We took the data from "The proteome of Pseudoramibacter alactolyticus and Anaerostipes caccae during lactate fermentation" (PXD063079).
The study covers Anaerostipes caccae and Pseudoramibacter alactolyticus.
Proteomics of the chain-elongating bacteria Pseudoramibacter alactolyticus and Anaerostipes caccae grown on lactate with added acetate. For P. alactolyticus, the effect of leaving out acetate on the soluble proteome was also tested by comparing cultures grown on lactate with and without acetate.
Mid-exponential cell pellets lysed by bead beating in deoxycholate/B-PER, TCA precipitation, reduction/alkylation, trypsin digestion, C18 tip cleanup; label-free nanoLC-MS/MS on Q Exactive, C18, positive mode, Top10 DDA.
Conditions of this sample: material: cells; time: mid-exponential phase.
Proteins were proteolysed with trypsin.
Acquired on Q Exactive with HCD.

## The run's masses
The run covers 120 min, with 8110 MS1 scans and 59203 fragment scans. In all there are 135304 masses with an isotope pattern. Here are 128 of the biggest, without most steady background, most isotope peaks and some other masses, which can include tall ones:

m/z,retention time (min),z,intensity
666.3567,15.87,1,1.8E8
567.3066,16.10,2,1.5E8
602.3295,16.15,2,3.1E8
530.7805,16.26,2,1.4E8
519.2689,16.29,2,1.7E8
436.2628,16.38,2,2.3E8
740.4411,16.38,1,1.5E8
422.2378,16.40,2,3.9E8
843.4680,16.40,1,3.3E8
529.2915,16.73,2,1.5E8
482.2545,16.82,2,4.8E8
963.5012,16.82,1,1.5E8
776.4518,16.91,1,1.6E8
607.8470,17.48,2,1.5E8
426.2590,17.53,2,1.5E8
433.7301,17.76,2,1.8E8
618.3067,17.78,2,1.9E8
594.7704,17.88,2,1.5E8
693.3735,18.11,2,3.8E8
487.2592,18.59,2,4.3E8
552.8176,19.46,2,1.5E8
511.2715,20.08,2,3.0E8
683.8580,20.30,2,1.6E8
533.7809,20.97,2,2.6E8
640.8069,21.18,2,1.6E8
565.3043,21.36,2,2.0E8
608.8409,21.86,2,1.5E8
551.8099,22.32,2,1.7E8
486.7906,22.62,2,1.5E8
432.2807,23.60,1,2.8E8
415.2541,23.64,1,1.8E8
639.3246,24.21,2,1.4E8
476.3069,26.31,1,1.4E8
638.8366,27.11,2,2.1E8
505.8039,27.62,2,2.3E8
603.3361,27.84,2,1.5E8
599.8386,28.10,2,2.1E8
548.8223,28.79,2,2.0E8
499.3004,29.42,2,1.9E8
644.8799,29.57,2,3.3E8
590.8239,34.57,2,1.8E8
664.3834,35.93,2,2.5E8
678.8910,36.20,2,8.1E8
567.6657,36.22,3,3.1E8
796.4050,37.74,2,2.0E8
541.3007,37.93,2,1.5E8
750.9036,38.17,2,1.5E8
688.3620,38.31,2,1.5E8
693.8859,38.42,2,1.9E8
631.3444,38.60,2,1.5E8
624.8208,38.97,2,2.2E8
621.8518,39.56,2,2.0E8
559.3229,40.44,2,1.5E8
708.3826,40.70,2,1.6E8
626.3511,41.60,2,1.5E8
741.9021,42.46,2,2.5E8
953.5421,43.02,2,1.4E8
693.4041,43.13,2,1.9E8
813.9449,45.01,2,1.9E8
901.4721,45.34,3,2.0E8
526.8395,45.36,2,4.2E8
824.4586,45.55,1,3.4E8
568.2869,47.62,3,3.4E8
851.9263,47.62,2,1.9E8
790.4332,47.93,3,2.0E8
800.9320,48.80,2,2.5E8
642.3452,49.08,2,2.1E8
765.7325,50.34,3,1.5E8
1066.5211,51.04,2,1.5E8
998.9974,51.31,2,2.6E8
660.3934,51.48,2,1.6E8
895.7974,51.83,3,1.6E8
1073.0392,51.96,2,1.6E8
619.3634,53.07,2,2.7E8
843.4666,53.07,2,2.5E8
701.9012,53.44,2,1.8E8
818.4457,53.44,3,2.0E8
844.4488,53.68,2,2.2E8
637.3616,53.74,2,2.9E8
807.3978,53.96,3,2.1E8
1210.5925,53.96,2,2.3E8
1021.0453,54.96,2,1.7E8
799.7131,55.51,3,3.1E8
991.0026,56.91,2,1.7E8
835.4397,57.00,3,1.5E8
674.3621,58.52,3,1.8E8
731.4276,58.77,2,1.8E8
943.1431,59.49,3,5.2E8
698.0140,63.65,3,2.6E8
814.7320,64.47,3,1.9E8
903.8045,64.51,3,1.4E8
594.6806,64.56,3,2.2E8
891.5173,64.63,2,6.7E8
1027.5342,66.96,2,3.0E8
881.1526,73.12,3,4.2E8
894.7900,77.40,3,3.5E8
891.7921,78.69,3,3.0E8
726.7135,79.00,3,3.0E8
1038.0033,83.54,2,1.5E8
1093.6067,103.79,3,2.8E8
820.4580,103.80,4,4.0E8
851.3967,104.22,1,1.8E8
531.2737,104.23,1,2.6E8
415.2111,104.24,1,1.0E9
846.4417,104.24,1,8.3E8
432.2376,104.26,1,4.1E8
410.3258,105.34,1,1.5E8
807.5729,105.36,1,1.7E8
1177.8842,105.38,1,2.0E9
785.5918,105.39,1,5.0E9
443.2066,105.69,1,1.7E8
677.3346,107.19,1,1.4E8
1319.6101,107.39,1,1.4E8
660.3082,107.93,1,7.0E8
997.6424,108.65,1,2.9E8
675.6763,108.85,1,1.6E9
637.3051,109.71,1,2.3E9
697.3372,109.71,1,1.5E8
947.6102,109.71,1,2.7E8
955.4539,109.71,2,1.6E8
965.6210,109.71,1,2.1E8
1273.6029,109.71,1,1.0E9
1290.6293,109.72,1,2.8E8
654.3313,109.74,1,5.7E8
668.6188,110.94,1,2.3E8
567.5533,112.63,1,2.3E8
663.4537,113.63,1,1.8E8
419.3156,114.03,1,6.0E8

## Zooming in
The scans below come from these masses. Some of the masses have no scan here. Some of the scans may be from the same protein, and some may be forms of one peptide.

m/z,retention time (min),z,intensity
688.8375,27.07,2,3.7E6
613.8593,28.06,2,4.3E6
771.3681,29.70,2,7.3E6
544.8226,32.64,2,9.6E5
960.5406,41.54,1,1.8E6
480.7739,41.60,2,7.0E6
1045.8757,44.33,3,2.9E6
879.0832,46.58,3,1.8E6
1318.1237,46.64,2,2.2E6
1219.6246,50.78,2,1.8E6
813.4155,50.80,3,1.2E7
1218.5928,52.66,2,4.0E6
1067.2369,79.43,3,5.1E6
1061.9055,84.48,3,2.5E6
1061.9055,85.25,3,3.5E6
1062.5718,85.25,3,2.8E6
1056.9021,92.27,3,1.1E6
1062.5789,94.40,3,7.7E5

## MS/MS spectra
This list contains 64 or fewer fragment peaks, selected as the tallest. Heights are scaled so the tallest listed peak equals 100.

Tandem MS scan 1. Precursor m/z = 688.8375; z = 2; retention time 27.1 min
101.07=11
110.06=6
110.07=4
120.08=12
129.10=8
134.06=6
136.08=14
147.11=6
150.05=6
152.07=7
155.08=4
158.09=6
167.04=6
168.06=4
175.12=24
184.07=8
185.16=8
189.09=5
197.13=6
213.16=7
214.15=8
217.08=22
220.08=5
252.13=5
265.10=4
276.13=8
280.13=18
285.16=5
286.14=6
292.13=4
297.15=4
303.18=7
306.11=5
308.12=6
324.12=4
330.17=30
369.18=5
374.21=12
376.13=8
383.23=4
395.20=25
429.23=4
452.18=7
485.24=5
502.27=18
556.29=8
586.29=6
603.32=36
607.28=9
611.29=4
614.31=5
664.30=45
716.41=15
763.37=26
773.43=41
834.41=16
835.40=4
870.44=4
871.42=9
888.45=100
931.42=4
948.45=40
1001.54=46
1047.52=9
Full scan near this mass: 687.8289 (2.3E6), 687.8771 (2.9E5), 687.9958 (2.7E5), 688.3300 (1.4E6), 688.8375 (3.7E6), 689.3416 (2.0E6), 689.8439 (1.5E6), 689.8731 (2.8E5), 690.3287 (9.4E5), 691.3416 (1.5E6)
Fragment ions:
136.08,imm. Y
158.09,y1-NH3+
175.12,y1+
189.09,a2+
217.08,b2+
285.16,VNA internal
330.17,b3+
369.18,VGPD internal
395.20,y3+
429.23,b4+
607.28,y5+
614.31,b6+
664.30,y6+
763.37,y7+
834.41,y8+
931.42,y9-NH3+
948.45,y9+
1047.52,y10+
Best hit: TDLVNAVGPDGYR (prob. 0.90)

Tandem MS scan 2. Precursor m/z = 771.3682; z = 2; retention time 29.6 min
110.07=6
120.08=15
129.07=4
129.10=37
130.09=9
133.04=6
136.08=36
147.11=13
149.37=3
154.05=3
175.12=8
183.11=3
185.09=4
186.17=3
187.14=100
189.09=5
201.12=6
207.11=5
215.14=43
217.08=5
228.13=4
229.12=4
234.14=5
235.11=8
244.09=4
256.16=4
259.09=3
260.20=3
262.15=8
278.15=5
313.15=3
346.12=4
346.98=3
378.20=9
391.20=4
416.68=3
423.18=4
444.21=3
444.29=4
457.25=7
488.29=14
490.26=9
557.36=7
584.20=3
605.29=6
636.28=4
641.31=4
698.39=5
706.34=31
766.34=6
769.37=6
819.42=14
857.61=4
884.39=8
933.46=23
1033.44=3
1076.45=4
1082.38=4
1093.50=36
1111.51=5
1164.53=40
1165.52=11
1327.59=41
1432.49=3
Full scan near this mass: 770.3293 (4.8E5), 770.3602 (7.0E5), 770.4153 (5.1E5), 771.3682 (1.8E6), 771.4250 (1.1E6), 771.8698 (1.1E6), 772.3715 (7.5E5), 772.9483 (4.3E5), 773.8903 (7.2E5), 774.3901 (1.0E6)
Fragment ions:
133.04,imm. C(cam)
136.08,imm. Y
175.12,y1+
187.14,a2+
189.09,TD-CO internal
201.12,EV-CO internal
207.11,YA-CO internal
215.14,b2+
217.08,TD internal
228.13,NI internal
229.12,EV internal
235.11,YA internal
262.15,y2+
346.12,AC[+57.0215]N internal
378.20,b3+
490.26,y4+
605.29,y5+
706.34,y6+
819.42,y7+
933.46,y8+
1093.50,y9+
1164.53,y10+
1327.59,y11+
Best hit: TLYAC[+57.0215]NITDEVSR (prob. 0.99)

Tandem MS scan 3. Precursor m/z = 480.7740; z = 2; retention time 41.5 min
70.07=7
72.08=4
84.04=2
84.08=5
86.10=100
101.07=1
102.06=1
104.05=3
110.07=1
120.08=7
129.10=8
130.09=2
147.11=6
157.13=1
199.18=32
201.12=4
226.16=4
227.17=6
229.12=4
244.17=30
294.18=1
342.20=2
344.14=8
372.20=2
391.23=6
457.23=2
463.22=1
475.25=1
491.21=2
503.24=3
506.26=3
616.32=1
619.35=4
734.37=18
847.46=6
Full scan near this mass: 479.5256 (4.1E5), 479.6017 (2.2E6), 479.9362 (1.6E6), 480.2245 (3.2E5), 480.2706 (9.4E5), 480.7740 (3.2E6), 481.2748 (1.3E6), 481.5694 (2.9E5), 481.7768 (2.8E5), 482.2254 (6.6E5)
Fragment ions:
70.07,imm. P
84.08,imm. K-NH3
86.10,imm. L/I
120.08,imm. F
129.10,y1-H2O+
130.09,y1-NH3+
147.11,y1+
199.18,a2+
201.12,LD-CO internal
226.16,y2-H2O+
227.17,b2+
229.12,LD internal
244.17,y2+
342.20,b3+
344.14,DID internal
391.23,y3+
457.23,LDID internal
491.21,DIDF internal
506.26,y4+
619.35,y5+
734.37,y6+
847.46,y7+
Best hit: LLDIDFPK (prob. 0.99)

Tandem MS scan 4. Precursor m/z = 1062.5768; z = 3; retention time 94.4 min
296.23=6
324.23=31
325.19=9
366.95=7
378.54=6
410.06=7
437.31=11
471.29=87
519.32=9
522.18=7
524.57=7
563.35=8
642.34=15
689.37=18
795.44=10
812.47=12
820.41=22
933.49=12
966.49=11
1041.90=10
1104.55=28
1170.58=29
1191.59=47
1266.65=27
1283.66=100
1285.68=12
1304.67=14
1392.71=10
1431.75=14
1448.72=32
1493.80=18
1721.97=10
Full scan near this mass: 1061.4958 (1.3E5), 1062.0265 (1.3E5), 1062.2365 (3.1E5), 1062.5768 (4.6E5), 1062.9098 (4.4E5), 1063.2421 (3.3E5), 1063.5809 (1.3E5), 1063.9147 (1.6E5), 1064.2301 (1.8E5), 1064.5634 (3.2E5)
Fragment ions:
325.19,PNL internal
471.29,y4+
689.37,y6+
795.44,b8-NH3+
812.47,b8+
820.41,y7+
933.49,y8+
1104.55,y10+
1170.58,b11+
1191.59,y11+
1266.65,b12-NH3+
1283.66,b12+
1304.67,y12+
1448.72,y14+
Best hit: IGFPVANIEDNIP[+15.9949]LLIGSISGNIMSMPNLK via the M+2 peak (prob. 0.90)

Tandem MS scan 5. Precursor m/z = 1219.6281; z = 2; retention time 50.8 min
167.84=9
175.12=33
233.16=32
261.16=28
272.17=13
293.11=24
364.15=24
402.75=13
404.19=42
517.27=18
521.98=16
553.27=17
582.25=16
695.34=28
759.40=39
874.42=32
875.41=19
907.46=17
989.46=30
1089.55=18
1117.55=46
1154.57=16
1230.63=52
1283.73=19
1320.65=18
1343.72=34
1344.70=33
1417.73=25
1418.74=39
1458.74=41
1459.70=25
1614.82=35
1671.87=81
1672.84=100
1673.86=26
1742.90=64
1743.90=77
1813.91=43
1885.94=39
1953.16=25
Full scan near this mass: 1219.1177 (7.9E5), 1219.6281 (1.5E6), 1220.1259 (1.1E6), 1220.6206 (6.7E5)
Fragment ions:
175.12,y1+
233.16,a2+
261.16,b2+
293.11,YE internal
364.15,YEA internal
404.19,y4+
517.27,y5+
553.27,b4+
695.34,b6+
759.40,y7+
874.42,y8+
907.46,y18++
989.46,y9+
1117.55,y10+
1230.63,y11+
1343.72,y12+
1458.74,y13+
1614.82,y15+
1671.87,y16+
1742.90,y17+
1743.90,y17+ isotope
1813.91,y18+
Best hit: LFYEAAAGGVDIIKDDELIGGDR via the M+1 peak (prob. 0.90)

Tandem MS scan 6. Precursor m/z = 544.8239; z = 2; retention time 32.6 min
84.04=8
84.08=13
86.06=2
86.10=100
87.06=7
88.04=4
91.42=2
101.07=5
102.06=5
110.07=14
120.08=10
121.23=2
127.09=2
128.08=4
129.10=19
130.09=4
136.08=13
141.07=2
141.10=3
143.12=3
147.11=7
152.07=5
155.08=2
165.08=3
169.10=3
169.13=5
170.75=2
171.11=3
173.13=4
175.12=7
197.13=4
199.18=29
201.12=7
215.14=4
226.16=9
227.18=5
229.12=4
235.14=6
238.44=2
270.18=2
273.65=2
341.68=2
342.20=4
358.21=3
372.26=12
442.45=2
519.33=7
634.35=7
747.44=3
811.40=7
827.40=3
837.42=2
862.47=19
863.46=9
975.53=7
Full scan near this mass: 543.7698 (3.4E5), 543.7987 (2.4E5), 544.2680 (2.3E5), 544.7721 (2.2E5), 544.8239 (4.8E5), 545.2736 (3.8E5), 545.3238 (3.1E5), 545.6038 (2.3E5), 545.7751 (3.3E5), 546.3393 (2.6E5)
Relative to scan 3, the neutral mass is about 128.10 Da heavier. Shared peaks include that scan's b2+, b3+ and y1+. Moved by the same mass: that scan's y2+ to 372.26 (y3+ here), y3+ to 519.33 (y4+ here), y4+ to 634.35 (y5+ here), y5+ to 747.44 (y6+ here), y6+ to 862.47 (y7+ here).
Fragment ions:
84.08,imm. K-NH3
86.10,imm. L/I
88.04,imm. D
120.08,imm. F
129.10,y1-H2O+
130.09,y1-NH3+
147.11,y1+
199.18,a2+
201.12,LD-CO internal
226.16,PK internal
227.18,b2+
229.12,LD internal
342.20,b3+
372.26,y3+
519.33,y4+
634.35,y5+
747.44,y6+
862.47,y7+
975.53,y8+
Best hit: LLDIDFPKK (prob. 0.99)

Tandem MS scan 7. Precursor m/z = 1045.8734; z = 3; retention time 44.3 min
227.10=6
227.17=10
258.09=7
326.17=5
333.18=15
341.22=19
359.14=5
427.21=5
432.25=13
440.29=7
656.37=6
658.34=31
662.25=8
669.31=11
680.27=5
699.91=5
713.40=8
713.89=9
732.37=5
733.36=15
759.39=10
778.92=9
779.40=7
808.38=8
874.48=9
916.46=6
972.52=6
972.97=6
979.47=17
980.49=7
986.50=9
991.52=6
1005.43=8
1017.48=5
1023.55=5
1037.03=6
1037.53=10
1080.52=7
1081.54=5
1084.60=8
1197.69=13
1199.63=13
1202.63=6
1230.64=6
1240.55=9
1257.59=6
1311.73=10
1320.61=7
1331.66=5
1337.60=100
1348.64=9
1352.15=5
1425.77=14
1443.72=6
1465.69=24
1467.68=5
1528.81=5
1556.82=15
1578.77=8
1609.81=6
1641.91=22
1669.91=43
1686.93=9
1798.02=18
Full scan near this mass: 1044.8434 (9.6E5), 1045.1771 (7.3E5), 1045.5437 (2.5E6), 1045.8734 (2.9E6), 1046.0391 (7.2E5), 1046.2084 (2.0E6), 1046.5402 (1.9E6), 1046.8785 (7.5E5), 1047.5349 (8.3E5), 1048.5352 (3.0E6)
Fragment ions:
227.10,PE internal
227.17,b2+
258.09,PC[+57.0215] internal
326.17,PEV internal
333.18,y3+
341.22,b3+
359.14,PC[+57.0215]T internal
427.21,TPEV internal
432.25,y4+
440.29,b4+
656.37,b11++
658.34,y6+
669.31,y12++
680.27,PC[+57.0215]TGYT internal
713.40,b12++
733.36,y13++
759.39,y7+
778.92,b13++
874.48,b7+
979.47,y9+
1017.48,y18-NH3++
1080.52,y10+
1084.60,b9+
1197.69,b10+
1230.64,b21-NH3++
1240.55,y11+
1311.73,b11+
1337.60,y12+
1425.77,b12+
1465.69,y13+
1556.82,b13+
1578.77,y14+
1641.91,a14+
1669.91,b14+
1798.02,b15+
Best hit: ILNVYDRPLLNNMIKPC[+57.0215]TGYTPEVGEK via the M+1 peak (prob. 0.99)

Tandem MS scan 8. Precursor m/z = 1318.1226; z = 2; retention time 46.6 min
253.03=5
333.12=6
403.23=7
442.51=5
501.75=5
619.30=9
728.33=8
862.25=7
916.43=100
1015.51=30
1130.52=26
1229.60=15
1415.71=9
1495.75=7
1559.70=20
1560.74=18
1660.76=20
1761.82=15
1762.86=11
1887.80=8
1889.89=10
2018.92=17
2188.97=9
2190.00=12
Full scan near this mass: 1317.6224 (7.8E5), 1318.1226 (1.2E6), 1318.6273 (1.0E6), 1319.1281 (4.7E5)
Fragment ions:
333.12,b3+
403.23,y3+
619.30,y5+
728.33,b7-NH3+
916.43,y8+
1015.51,y9+
1130.52,y10+
1229.60,y11+
1415.71,y12+
1660.76,y15+
1761.82,y16+
1889.89,y17+
2018.92,y18+
Best hit: MNSIGIEQTTGSWVDVPAETDEVR via the M+1 peak (prob. 0.98)

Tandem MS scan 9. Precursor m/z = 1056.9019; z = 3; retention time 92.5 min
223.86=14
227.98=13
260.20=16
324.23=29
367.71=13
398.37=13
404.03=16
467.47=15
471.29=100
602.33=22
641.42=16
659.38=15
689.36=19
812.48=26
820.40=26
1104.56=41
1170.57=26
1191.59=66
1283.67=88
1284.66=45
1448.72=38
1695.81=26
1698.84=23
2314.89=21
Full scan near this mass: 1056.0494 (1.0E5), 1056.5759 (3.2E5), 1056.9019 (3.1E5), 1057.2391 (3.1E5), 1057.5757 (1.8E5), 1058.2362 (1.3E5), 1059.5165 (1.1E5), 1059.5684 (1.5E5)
Fragment ions:
260.20,y2+
324.23,IPL internal
471.29,y4+
602.33,y5+
689.36,y6+
812.48,b8+
820.40,y7+
1104.56,y10+
1170.57,b11+
1191.59,y11+
1283.67,b12+
1448.72,y14+
Best hit: IGFPVANIEDNIPLLIGSISGNIMSMPNLK via the M+1 peak (prob. 0.90)

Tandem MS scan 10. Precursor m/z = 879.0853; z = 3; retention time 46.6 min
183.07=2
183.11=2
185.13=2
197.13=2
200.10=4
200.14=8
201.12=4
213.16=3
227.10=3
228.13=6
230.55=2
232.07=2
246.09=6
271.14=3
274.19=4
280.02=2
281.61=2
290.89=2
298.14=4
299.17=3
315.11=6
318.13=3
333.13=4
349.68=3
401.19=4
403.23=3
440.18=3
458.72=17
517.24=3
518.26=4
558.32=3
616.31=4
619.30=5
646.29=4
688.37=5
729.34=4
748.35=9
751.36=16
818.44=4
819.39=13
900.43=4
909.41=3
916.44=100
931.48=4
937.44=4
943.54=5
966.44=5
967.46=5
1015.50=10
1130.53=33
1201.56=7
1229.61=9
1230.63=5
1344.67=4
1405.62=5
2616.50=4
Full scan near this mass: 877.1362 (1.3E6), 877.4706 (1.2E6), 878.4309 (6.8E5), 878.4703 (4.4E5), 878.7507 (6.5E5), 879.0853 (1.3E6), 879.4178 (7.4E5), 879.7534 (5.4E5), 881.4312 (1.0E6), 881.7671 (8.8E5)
Fragment ions:
183.11,SI-H2O internal
197.13,VP internal
201.12,SI internal
246.09,b2+
274.19,y2+
298.14,PAE internal
315.11,b3-H2O+
333.13,b3+
401.19,y7-H2O++
403.23,y3+
458.72,y8++
518.26,y4+
616.31,b6+
619.30,y5+
748.35,y6+
819.39,y7+
916.44,y8+
1015.50,y9+
1130.53,y10+
1201.56,b12-H2O+
1229.61,y11+
Best hit: MNSIGIEQTTGSWVDVPAETDEVR via the M+1 peak (prob. 0.99)

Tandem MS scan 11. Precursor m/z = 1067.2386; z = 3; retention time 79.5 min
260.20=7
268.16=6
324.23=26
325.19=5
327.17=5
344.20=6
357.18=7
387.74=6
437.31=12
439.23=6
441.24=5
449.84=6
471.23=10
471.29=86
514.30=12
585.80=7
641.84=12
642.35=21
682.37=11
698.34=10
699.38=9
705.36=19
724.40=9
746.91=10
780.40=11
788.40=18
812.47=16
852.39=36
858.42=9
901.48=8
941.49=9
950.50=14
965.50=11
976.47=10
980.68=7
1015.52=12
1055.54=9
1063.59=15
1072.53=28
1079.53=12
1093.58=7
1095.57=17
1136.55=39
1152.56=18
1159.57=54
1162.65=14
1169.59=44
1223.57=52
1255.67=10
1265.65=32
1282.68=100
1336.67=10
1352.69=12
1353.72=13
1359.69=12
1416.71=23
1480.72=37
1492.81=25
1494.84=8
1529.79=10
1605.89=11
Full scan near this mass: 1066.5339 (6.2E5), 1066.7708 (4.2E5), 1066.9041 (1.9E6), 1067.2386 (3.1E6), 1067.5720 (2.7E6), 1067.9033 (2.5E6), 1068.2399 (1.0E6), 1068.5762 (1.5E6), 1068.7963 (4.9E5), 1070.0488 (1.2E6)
Fragment ions:
260.20,y2+
268.16,PVA internal
324.23,IPL internal
325.19,NIP internal
344.20,FPV internal
357.18,NIE internal
437.31,IPLL internal
471.29,y4+
514.30,b5+
682.37,b7-NH3+
699.38,b7+
705.36,y6+
788.40,y15-H2O++
812.47,b8+
852.39,y7+
901.48,y17-H2O++
941.49,b9+
950.50,y18-NH3++
1015.52,y9-CH4SO+
1063.59,y20-H2O++
1079.53,y9+
1136.55,y10+
1152.56,b11-H2O+
1223.57,y11+
1265.65,b12-H2O+
1336.67,y12+
1359.69,y13-CH4SO+
1416.71,y14-CH4SO+
1480.72,y14+
Best hit: IGFPVANIEDNIPLLIGSISGNIM[+15.9949]SM[+15.9949]PNLK (prob. 0.90)

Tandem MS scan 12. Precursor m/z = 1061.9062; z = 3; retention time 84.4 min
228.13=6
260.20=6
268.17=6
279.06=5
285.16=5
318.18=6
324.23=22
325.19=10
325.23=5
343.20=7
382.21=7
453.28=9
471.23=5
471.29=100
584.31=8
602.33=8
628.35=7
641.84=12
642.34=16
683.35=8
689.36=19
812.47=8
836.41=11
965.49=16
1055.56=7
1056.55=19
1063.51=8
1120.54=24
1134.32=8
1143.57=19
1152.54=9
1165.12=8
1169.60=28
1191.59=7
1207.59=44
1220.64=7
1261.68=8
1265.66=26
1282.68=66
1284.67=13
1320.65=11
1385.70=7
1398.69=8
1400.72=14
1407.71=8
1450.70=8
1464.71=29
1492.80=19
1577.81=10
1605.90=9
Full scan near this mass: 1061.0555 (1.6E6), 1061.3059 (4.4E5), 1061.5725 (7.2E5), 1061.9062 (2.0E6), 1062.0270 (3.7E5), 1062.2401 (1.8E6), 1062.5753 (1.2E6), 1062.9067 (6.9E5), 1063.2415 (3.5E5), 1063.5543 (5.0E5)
Fragment ions:
228.13,NI internal
260.20,y2+
268.17,PVA internal
285.16,VAN internal
318.18,b3+
324.23,LPL internal
325.19,NLP internal
453.28,y4-H2O+
471.29,y4+
602.33,y5+
689.36,y6+
812.47,b8+
836.41,y7+
1055.56,b10+
1056.55,y10-CH4SO+
1063.51,y9+
1120.54,y10+
1169.60,b11+
1207.59,y11+
1265.66,b12-NH3+
1282.68,b12+
1320.65,y12+
1400.72,y14-CH4SO+
1407.71,y13+
1464.71,y14+
1492.80,b14+
1577.81,y15+
1605.90,b15+
Best hit: IGFPVANIENNLPLLIGSISGNIM[+15.9949]SMPNLK via the M+1 peak (prob. 0.90)

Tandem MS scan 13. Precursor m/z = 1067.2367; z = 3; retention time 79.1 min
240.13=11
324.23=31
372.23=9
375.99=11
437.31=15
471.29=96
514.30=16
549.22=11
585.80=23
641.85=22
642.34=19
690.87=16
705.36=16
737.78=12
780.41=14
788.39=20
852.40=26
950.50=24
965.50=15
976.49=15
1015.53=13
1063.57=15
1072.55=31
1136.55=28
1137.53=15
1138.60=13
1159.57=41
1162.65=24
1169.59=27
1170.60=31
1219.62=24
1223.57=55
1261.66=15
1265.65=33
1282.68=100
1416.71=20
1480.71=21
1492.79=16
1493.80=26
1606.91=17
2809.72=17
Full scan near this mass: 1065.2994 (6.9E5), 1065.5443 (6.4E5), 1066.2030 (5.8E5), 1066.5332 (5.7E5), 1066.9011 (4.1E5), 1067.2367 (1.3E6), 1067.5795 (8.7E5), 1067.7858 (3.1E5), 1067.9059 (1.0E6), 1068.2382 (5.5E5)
Same precursor as scan 11 and at about the same time. Shared peaks include that scan's b5+, y4+, y6+, y7+, y10+, y11+ and y14+.
Fragment ions:
324.23,IPL internal
437.31,IPLL internal
471.29,y4+
514.30,b5+
705.36,y6+
788.39,y15-H2O++
852.40,y7+
950.50,y18-NH3++
1015.53,y9-CH4SO+
1063.57,y20-H2O++
1072.55,y10-CH4SO+
1136.55,y10+
1159.57,y11-CH4SO+
1223.57,y11+
1265.65,b12-H2O+
1480.71,y14+
1493.80,b14+
1606.91,b15+
Best hit: IGFPVANIEDNIPLLIGSISGNIM[+15.9949]SM[+15.9949]PNLK (prob. 0.90)

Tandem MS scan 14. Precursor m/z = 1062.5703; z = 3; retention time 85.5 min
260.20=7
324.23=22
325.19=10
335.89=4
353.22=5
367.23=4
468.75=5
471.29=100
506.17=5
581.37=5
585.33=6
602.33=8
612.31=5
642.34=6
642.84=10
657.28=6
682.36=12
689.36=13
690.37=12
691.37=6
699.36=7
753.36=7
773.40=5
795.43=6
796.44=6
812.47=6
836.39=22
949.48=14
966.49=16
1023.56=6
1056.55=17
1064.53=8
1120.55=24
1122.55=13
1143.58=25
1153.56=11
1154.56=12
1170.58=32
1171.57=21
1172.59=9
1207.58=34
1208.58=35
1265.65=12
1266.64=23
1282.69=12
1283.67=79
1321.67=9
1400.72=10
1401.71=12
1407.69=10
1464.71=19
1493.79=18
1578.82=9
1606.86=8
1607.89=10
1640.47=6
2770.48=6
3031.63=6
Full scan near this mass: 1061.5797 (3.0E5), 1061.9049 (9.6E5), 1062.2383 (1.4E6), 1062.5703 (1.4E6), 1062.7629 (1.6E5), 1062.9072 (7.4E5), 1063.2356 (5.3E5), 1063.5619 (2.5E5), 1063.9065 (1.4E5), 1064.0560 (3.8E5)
Fragment ions:
260.20,y2+
324.23,IPL internal
325.19,NIP internal
471.29,y4+
585.33,b6+
602.33,y5+
682.36,b7-NH3+
689.36,y6+
795.43,b8-NH3+
812.47,b8+
836.39,y7+
949.48,y8+
1056.55,b10+
1120.55,y10+
1143.58,y11-CH4SO+
1153.56,b11-NH3+
1154.56,b11-NH3+ isotope
1170.58,b11+
1207.58,y11+
1208.58,y11+ isotope
1265.65,b12-H2O+
1266.64,b12-NH3+
1283.67,b12+
1400.72,y14-CH4SO+
1401.71,y14-CH4SO+ isotope
1407.69,y13+
1464.71,y14+
1493.79,b14+
1606.86,b15+
Best hit: IGFPVANIEDNIPLLIGSISGNIM[+15.9949]SMPNLK via the M+2 peak (prob. 0.99)

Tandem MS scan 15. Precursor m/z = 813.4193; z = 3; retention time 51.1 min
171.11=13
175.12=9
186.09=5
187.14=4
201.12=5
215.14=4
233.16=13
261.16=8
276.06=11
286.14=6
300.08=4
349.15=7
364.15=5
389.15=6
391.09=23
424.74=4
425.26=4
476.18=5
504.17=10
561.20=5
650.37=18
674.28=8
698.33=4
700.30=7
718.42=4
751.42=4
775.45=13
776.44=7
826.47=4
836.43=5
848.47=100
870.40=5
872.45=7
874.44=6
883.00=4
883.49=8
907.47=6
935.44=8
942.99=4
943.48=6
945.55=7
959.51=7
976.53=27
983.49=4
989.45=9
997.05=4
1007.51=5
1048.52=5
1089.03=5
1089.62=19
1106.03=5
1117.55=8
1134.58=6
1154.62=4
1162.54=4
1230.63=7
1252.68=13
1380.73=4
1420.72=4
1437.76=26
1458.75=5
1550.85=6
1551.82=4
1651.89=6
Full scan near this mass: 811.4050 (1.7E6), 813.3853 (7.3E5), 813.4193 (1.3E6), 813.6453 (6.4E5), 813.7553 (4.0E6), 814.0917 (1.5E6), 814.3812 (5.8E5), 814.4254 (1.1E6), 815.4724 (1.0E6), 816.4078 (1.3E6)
Fragment ions:
175.12,y1+
233.16,a2+
261.16,b2+
836.43,y16++
907.47,y18++
942.99,y19++
989.45,y9+
1007.51,y20++
1089.03,y21++
1117.55,y10+
1230.63,y11+
1458.75,y13+
Best hit: LFYEAAAGGVDIIKDDELIGGDR via the M+1 peak (prob. 0.99)

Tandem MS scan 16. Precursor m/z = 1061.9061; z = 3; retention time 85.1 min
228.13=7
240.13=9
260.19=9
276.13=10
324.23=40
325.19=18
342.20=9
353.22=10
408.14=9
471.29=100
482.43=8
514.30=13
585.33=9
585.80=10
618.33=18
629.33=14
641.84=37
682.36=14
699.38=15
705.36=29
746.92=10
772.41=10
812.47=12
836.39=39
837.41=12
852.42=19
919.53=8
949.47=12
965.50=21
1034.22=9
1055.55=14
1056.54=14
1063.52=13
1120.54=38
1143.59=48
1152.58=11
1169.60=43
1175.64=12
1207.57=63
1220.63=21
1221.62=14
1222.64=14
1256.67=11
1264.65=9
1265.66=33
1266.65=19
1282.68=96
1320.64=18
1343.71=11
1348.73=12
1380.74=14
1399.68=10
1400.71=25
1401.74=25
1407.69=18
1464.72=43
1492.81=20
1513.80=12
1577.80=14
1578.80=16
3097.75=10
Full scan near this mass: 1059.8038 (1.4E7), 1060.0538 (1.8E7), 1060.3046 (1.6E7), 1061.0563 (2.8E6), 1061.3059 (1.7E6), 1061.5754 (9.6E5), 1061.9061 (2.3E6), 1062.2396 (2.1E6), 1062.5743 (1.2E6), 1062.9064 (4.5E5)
Fragment ions:
228.13,NI internal
260.19,y2+
324.23,LPL internal
325.19,NLP internal
471.29,y4+
514.30,b5+
585.33,b6+
618.33,y5+
682.36,b7-NH3+
699.38,b7+
705.36,y6+
812.47,b8+
836.39,y7+
949.47,y8+
1055.55,b10+
1056.54,y10-CH4SO+
1063.52,y9+
1120.54,y10+
1152.58,b11-NH3+
1169.60,b11+
1207.57,y11+
1256.67,y12-CH4SO+
1264.65,b12-H2O+
1265.66,b12-NH3+
1282.68,b12+
1320.64,y12+
1400.71,y14-CH4SO+
1407.69,y13+
1464.72,y14+
1492.81,b14+
1513.80,y15-CH4SO+
1577.80,y15+
1578.80,y15+ isotope
Best hit: IGFPVANIENNLPLLIGSISGNIMSM[+15.9949]PNLK via the M+1 peak (prob. 0.90)

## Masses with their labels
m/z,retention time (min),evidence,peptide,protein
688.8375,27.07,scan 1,TDLVNAVGPDGYR,"Ribulose bisphosphate carboxylase large chain, catalytic domain protein (E6MJ60)"
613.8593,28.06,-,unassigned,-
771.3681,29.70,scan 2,TLYAC[+57.0215]NITDEVSR,"Ribulose bisphosphate carboxylase large chain, catalytic domain protein (E6MJ60)"
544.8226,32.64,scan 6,LLDIDFPKK,"Ribulose bisphosphate carboxylase large chain, catalytic domain protein (E6MJ60)"
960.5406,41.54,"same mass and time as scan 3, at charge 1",LLDIDFPK,"Ribulose bisphosphate carboxylase large chain, catalytic domain protein (E6MJ60)"
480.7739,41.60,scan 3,LLDIDFPK,"Ribulose bisphosphate carboxylase large chain, catalytic domain protein (E6MJ60)"
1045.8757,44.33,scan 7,ILNVYDRPLLNNMIKPC[+57.0215]TGYTPEVGEK via the M+1 peak,"Ribulose bisphosphate carboxylase large chain, catalytic domain protein (E6MJ60)"
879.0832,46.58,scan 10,MNSIGIEQTTGSWVDVPAETDEVR via the M+1 peak,"Ribulose bisphosphate carboxylase large chain, catalytic domain protein (E6MJ60)"
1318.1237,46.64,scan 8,MNSIGIEQTTGSWVDVPAETDEVR via the M+1 peak,"Ribulose bisphosphate carboxylase large chain, catalytic domain protein (E6MJ60)"
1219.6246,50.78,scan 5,LFYEAAAGGVDIIKDDELIGGDR via the M+1 peak,"Ribulose bisphosphate carboxylase large chain, catalytic domain protein (E6MJ60)"
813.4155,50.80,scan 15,LFYEAAAGGVDIIKDDELIGGDR via the M+1 peak,"Ribulose bisphosphate carboxylase large chain, catalytic domain protein (E6MJ60)"
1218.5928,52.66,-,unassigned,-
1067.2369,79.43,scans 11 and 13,IGFPVANIEDNIPLLIGSISGNIM[+15.9949]SM[+15.9949]PNLK,"Ribulose bisphosphate carboxylase large chain, catalytic domain protein (E6MJ60)"
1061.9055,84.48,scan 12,IGFPVANIENNLPLLIGSISGNIM[+15.9949]SMPNLK via the M+1 peak,"Ribulose bisphosphate carboxylase large chain, catalytic domain protein (E6MG22)"
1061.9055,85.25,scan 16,IGFPVANIENNLPLLIGSISGNIMSM[+15.9949]PNLK via the M+1 peak,"Ribulose bisphosphate carboxylase large chain, catalytic domain protein (E6MG22)"
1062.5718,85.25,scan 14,IGFPVANIEDNIPLLIGSISGNIM[+15.9949]SMPNLK via the M+2 peak,"Ribulose bisphosphate carboxylase large chain, catalytic domain protein (E6MJ60)"
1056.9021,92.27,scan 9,IGFPVANIEDNIPLLIGSISGNIMSMPNLK via the M+1 peak,"Ribulose bisphosphate carboxylase large chain, catalytic domain protein (E6MJ60)"
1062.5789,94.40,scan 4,IGFPVANIEDNIP[+15.9949]LLIGSISGNIMSMPNLK via the M+2 peak,"Ribulose bisphosphate carboxylase large chain, catalytic domain protein (E6MJ60)"

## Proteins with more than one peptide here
- Scans 1, 2, 3, 4, 5, 6, 7, 8, 9, 10, 11, 13, 14 and 15: 8 peptides of Ribulose bisphosphate carboxylase large chain, catalytic domain protein (HMP0721_2045, E6MJ60). These scans cover residues 43-66, 86-98, 104-142, 160-209 and 236-248 of its 448 residues.